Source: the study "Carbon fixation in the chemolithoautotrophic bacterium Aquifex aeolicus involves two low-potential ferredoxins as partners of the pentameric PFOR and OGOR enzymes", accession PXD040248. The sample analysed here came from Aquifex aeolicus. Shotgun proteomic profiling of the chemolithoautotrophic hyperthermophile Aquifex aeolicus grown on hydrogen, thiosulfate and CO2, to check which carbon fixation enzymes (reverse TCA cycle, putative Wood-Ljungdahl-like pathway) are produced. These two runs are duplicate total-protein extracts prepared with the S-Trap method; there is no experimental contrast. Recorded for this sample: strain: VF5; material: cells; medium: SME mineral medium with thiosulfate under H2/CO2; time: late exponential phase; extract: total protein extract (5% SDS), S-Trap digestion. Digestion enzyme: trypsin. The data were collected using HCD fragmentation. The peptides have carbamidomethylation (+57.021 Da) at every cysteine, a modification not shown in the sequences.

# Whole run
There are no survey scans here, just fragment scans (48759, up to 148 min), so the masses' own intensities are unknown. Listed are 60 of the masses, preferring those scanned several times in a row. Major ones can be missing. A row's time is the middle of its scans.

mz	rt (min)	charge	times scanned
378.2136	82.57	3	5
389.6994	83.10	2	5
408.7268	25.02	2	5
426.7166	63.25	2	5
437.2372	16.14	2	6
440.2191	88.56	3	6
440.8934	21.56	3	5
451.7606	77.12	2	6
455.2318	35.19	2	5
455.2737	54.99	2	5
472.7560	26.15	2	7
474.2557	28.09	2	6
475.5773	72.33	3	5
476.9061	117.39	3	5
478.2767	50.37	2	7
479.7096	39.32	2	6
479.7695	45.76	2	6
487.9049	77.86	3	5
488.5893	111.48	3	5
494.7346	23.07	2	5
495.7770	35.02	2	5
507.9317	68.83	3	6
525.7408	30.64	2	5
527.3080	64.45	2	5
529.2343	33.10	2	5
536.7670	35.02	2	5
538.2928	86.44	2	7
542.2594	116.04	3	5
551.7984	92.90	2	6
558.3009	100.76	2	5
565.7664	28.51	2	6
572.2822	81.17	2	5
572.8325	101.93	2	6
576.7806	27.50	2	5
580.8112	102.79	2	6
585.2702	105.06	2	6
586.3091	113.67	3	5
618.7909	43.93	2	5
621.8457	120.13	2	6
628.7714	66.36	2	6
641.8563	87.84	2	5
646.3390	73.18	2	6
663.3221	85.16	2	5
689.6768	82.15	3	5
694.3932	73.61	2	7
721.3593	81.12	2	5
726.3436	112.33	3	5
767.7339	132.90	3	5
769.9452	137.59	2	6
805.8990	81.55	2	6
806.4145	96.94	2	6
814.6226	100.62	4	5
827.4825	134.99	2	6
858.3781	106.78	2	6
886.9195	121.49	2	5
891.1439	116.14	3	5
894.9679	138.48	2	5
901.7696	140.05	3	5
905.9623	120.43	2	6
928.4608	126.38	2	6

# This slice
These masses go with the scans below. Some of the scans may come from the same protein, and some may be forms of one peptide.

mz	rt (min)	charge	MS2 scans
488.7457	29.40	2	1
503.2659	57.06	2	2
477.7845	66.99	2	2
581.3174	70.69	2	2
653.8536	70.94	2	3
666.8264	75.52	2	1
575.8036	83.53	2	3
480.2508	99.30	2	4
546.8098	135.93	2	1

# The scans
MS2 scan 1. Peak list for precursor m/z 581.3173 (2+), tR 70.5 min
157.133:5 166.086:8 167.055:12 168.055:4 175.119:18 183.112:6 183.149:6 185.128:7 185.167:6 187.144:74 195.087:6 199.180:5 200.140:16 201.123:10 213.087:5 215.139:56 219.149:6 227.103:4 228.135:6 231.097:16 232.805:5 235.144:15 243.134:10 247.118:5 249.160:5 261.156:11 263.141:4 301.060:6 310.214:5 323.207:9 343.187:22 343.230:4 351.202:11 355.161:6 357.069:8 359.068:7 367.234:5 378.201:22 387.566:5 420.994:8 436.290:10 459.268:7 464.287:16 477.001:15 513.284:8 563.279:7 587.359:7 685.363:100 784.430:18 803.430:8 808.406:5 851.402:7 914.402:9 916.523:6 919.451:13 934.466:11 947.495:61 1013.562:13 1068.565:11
Proposed sequence: TIYVPENVAR
Posterior probability: 99%
Source protein: Flagellar M-ring protein (fliF, O67241)
Labelled peaks:
175.119: y1
187.144: a2
215.139: b2
227.103: int(PE)
235.144: int(YV-28)
263.141: int(YV)
343.187: y6^2
378.201: b3
459.268: y4
685.363: y6
784.430: y7
947.495: y8

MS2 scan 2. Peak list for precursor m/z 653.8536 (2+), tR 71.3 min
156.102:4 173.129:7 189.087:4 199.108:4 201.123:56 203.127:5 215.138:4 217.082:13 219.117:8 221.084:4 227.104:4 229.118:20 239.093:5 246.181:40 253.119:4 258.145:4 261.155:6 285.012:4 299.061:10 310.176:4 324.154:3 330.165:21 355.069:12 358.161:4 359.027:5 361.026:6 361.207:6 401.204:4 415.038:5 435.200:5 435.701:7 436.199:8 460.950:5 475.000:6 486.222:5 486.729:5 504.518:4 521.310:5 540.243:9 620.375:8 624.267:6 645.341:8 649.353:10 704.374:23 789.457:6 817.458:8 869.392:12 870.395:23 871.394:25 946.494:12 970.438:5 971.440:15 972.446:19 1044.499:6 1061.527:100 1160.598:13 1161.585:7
Proposed sequence: REVVGYIEDVK
Posterior probability: 99%
Source protein: Ribosome maturation factor RimP (rimP, O66619)
Labelled peaks:
246.181: y2
358.161: int(IED)
361.207: y3
645.341: parent-17^2
704.374: b6
789.457: a7
817.458: b7
946.494: b8
1044.499: b9-17
1061.527: b9
1160.598: b10

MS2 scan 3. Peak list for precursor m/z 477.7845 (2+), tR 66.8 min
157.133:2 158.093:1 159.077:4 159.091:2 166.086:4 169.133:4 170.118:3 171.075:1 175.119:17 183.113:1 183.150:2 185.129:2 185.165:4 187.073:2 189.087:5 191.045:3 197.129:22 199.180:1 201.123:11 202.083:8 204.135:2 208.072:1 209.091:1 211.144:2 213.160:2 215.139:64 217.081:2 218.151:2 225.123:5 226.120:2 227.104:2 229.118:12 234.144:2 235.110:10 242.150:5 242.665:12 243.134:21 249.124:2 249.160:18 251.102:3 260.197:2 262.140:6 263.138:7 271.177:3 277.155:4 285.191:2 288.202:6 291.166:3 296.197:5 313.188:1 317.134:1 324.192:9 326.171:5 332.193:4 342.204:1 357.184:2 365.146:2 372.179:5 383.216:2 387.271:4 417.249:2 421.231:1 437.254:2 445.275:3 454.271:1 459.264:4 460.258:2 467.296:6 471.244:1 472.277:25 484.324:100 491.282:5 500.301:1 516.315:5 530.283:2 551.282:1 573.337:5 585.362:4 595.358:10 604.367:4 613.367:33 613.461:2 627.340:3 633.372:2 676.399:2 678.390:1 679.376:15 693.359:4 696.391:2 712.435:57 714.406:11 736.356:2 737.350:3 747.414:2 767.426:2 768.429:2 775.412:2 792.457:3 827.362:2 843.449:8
Proposed sequence: EIVEPVIR
Posterior probability: 99%
Source protein: Ribosome maturation factor RimP (rimP, O66619)
Labelled peaks:
158.093: y1-17
169.133: int(PV-28)
175.119: y1
185.165: int(IV-28)
197.129: int(PV)
201.123: int(VE-28)
209.091: int(EP-18)
213.160: int(IV)
215.139: a2
225.123: b2-18
227.104: int(EP)
229.118: int(VE)
242.665: y4^2
243.134: b2
271.177: y2-17
288.202: y2
324.192: b3-18
326.171: int(VEP)
342.204: b3
387.271: y3
467.296: y4-17
471.244: b4
484.324: y4
595.358: y5-18
613.367: y5
712.435: y6
Another precursor seems to contribute: YLYALNAK (2+), giving y2 218.151, b2 277.155, y3 332.193, y4 445.275, y5 516.315, y6 679.376, y7 792.457

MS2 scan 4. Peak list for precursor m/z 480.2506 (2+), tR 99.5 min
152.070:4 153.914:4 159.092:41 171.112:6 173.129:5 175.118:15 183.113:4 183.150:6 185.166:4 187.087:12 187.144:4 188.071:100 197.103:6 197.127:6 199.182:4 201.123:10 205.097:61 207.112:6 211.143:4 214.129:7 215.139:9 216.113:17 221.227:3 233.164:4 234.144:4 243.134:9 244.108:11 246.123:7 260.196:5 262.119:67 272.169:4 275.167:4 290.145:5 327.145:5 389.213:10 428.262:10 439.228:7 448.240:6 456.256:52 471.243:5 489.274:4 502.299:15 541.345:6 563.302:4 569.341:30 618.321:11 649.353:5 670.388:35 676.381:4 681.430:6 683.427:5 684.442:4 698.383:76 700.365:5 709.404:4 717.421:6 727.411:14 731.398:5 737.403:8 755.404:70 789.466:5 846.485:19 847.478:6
Proposed sequence: GRLEIEGW
Posterior probability: 99%
Source protein: Ribosome maturation factor RimP (rimP, O66619)
Labelled peaks:
159.092: W immonium
187.087: y1-18
197.103: b2-17
205.097: y1
214.129: b2
215.139: int(LE-28)
243.134: int(LE)
244.108: y2-18
262.119: y2
428.262: a4
439.228: b4-17
456.256: b4
471.243: parent-18^2
541.345: a5
569.341: b5
670.388: a6
698.383: b6
727.411: a7
755.404: b7

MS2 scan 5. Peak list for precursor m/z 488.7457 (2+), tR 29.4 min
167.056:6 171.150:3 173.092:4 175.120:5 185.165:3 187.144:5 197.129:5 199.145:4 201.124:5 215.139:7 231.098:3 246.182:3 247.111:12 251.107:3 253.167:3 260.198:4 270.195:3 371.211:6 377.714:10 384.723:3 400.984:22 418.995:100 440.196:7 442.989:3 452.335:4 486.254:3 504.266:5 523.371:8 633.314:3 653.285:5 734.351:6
Proposed sequence: ELTEEEVK
Posterior probability: 90%
Source protein: Uncharacterized RNA pseudouridine synthase aq_554 (aq_554, O66829)
Labelled peaks:
215.139: a2
246.182: y2
486.254: y4-18
504.266: y4
633.314: y5
734.351: y6

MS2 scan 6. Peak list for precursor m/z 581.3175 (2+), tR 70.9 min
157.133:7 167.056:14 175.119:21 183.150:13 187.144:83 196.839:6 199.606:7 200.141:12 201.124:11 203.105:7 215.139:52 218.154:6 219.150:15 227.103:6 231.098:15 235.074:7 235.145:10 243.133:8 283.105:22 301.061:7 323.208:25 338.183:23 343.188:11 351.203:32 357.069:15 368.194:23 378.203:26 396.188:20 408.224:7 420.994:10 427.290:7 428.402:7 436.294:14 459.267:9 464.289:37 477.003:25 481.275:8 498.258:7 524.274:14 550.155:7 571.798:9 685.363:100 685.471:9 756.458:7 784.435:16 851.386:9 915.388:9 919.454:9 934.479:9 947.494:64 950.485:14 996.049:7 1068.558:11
The same precursor as scan 1 and at about the same time. Recurring here: that scan's b2, b3, y1, y4, y6, y6^2, y7 and y8.
Proposed sequence: TIYVPENVAR
Posterior probability: 99%
Source protein: Flagellar M-ring protein (fliF, O67241)
Labelled peaks:
175.119: y1
187.144: a2
215.139: b2
227.103: int(PE)
343.188: y6^2
378.203: b3
459.267: y4
685.363: y6
784.435: y7
947.494: y8

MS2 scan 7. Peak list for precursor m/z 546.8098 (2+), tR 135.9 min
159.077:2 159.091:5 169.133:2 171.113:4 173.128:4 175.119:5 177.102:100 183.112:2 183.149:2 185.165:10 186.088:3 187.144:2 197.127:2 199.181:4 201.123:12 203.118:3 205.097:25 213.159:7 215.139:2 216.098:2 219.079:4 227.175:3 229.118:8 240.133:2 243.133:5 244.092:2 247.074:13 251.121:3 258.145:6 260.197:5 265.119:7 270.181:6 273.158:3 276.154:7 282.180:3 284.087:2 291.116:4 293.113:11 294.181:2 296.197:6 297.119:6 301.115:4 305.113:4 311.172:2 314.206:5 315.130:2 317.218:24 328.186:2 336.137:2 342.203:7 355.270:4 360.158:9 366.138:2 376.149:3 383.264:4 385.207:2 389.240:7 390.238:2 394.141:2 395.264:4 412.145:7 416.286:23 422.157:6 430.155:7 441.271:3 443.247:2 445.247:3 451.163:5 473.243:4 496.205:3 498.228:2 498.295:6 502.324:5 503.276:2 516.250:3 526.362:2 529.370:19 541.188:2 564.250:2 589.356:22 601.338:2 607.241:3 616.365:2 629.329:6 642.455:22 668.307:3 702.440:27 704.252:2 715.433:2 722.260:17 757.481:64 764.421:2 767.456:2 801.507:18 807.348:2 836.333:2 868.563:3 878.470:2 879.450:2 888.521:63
Proposed sequence: GFMDIIVGIK
Posterior probability: 99%
Source protein: Uncharacterized protein aq_171 (aq_171, O66558)
Labelled peaks:
171.113: int(GI)
177.102: a2
185.165: int(IV-28)
199.181: int(II-28)
201.123: int(DI-28)
205.097: b2
213.159: int(IV)
219.079: int(MD-28)
227.175: int(II)
229.118: int(DI)
247.074: int(MD)
260.197: y2
270.181: int(IVG)
317.218: y3
336.137: b3
342.203: int(DII)
360.158: int(MDI)
383.264: int(IIVG)
394.141: int(FMD)
416.286: y4
441.271: int(DIIV)
451.163: b4
473.243: int(MDII)
529.370: y5
564.250: b5
642.455: y6
757.481: y7
888.521: y8
Another precursor seems to contribute: YEEGQDIVISLLEK (3+), giving y2 276.154, b2 293.113, y3 389.240, b3 422.157, y4 502.324, y5 589.356, y6 702.440, b6 722.260, y7 801.507

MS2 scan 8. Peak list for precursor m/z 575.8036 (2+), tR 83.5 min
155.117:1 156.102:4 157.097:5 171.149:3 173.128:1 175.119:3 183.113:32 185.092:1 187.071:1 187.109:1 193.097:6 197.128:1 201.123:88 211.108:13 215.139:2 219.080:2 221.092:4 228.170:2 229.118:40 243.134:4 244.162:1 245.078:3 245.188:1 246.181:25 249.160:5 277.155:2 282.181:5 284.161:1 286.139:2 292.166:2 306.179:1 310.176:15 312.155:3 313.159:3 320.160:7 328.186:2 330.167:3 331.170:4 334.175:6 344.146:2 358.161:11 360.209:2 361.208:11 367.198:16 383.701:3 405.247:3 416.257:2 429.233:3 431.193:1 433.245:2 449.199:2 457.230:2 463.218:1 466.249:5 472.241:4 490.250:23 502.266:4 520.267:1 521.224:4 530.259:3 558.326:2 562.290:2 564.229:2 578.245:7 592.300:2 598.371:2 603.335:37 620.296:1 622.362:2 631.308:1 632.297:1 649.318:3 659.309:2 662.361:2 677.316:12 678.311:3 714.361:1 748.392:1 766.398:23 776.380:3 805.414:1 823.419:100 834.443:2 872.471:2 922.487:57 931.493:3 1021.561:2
Proposed sequence: EVVGYIEDVK
Posterior probability: 99%
Source protein: Ribosome maturation factor RimP (rimP, O66619)
Labelled peaks:
157.097: int(VG)
193.097: int(GY-28)
201.123: a2
211.108: b2-18
215.139: int(IE-28)
221.092: int(GY)
228.170: y2-18
229.118: b2
243.134: int(IE)
245.078: int(ED)
246.181: y2
249.160: int(YI-28)
277.155: int(YI)
310.176: b3-18
320.160: int(VGY)
328.186: b3
334.175: int(GYI)
344.146: int(EDV)
358.161: int(IED)
361.208: y3
367.198: b4-18
383.701: y6^2
433.245: int(VGYI)
457.230: int(IEDV)
463.218: int(GYIE)
472.241: y4-18
490.250: y4
521.224: int(YIED)
530.259: b5-18
603.335: y5
748.392: y6-18
766.398: y6
805.414: y7-18
823.419: y7
922.487: y8
1021.561: y9

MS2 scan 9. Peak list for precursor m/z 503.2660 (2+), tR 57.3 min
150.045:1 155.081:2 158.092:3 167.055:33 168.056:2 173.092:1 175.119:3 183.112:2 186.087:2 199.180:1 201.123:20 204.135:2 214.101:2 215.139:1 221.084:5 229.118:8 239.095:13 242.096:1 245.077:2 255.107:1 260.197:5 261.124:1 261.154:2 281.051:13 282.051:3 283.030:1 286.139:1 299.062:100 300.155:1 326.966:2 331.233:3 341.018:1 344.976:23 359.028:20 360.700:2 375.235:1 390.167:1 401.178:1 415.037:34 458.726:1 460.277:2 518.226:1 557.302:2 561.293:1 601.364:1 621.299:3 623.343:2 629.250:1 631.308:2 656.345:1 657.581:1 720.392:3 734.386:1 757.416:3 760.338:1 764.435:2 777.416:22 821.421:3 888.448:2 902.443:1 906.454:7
Proposed sequence: VEGPYEALK
Posterior probability: 99%
Source protein: Uncharacterized protein aq_171 (aq_171, O66558)
Labelled peaks:
201.123: a2
229.118: b2
260.197: y2
286.139: b3
331.233: y3
360.700: y6^2
460.277: y4
623.343: y5
720.392: y6
777.416: y7
888.448: y8-18
906.454: y8

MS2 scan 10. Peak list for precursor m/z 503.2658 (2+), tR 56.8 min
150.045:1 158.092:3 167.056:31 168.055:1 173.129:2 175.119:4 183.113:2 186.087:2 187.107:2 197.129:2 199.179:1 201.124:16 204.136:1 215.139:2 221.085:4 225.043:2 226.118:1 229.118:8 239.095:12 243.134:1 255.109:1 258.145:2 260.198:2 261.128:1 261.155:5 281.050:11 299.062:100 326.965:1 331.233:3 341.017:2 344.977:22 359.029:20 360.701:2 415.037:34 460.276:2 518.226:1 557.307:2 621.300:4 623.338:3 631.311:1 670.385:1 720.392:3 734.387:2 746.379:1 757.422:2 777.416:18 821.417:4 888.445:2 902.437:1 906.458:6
Same precursor as scan 9 and at about the same time. Recurring here: scan 9's y2, y3, y4, y5, y6, y6^2, y7 and y8.
Proposed sequence: VEGPYEALK
Posterior probability: 99%
Source protein: Uncharacterized protein aq_171 (aq_171, O66558)
Labelled peaks:
201.124: a2
229.118: b2
258.145: a3
260.198: y2
331.233: y3
360.701: y6^2
460.276: y4
623.338: y5
720.392: y6
777.416: y7
888.445: y8-18
906.458: y8

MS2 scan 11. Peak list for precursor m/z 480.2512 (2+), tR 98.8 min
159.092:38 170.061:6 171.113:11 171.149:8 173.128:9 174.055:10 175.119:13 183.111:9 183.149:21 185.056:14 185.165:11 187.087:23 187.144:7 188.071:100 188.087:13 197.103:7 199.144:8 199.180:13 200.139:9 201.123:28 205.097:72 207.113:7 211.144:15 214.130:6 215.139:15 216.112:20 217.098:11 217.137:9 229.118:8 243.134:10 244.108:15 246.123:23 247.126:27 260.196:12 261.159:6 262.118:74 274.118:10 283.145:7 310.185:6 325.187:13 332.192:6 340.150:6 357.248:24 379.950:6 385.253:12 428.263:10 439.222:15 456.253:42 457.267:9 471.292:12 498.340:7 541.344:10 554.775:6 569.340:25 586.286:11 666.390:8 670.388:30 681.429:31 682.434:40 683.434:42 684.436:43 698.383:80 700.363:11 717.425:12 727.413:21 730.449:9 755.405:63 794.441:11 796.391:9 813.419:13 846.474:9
The same precursor as scan 4. Shared peaks include scan 4's b2, b4, b5, b6, b7, y1 and y2.
Proposed sequence: GRLEIEGW
Posterior probability: 99%
Source protein: Ribosome maturation factor RimP (rimP, O66619)
Labelled peaks:
159.092: W immonium
187.087: y1-18
197.103: b2-17
205.097: y1
214.130: b2
244.108: y2-18
262.118: y2
310.185: b3-17
428.263: a4
456.253: b4
541.344: a5
569.340: b5
670.388: a6
698.383: b6
727.413: a7
755.405: b7

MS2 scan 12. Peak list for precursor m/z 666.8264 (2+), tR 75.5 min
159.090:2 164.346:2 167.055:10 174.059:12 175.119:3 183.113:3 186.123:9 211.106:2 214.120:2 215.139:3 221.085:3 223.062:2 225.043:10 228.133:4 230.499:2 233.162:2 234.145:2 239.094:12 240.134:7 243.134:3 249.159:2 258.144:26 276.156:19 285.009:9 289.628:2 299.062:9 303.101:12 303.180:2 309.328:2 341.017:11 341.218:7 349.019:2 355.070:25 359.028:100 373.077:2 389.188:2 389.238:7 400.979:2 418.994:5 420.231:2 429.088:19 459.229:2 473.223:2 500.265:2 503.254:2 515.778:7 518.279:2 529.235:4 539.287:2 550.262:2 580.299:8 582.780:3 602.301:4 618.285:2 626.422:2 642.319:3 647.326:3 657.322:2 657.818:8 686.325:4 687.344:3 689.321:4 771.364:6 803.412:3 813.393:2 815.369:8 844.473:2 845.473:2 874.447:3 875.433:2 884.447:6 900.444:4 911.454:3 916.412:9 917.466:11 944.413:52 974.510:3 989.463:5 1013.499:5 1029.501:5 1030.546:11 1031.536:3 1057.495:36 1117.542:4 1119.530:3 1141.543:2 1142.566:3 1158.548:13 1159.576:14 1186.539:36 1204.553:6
Proposed sequence: [+42.0106]-MEINREEIEK
Posterior probability: 99%
Source protein: Ribosome maturation factor RimP (rimP, O66619)
Labelled peaks:
174.059: b1
215.139: int(EI-28)
228.133: int(IN)
243.134: int(EI)
258.144: y2-18
276.156: y2
303.101: b2
389.238: y3
459.229: y7^2
500.265: y4-18
515.778: y8^2
518.279: y4
529.235: int(NREE)
580.299: y9^2
647.326: y5
657.818: parent-18^2
686.325: b5
803.412: y6
815.369: b6
900.444: y7-17
916.412: a7
917.466: y7
944.413: b7
1029.501: a8
1030.546: y8
1057.495: b8
1142.566: y9-17
1158.548: a9
1159.576: y9
1186.539: b9

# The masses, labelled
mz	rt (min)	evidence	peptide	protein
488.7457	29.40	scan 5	ELTEEEVK	aq_554
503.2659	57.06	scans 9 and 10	VEGPYEALK	aq_171
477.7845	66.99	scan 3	EIVEPVIR	rimP
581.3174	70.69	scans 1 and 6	TIYVPENVAR	fliF
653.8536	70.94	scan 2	REVVGYIEDVK	rimP
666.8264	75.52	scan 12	[+42.0106]-MEINREEIEK	rimP
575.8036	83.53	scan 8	EVVGYIEDVK	rimP
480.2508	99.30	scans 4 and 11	GRLEIEGW	rimP
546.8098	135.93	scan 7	GFMDIIVGIK	aq_171

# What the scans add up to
- Scans 2, 3, 4, 8, 11 and 12: 5 peptides of Ribosome maturation factor RimP (rimP, O66619). These scans cover residues 1-10, 14-21, 116-126 and 151-158 of its 158 residues.
- Scans 7, 9 and 10: 2 peptides of Uncharacterized protein aq_171 (aq_171, O66558). These scans cover residues 47-56 and 155-163 of its 246 residues.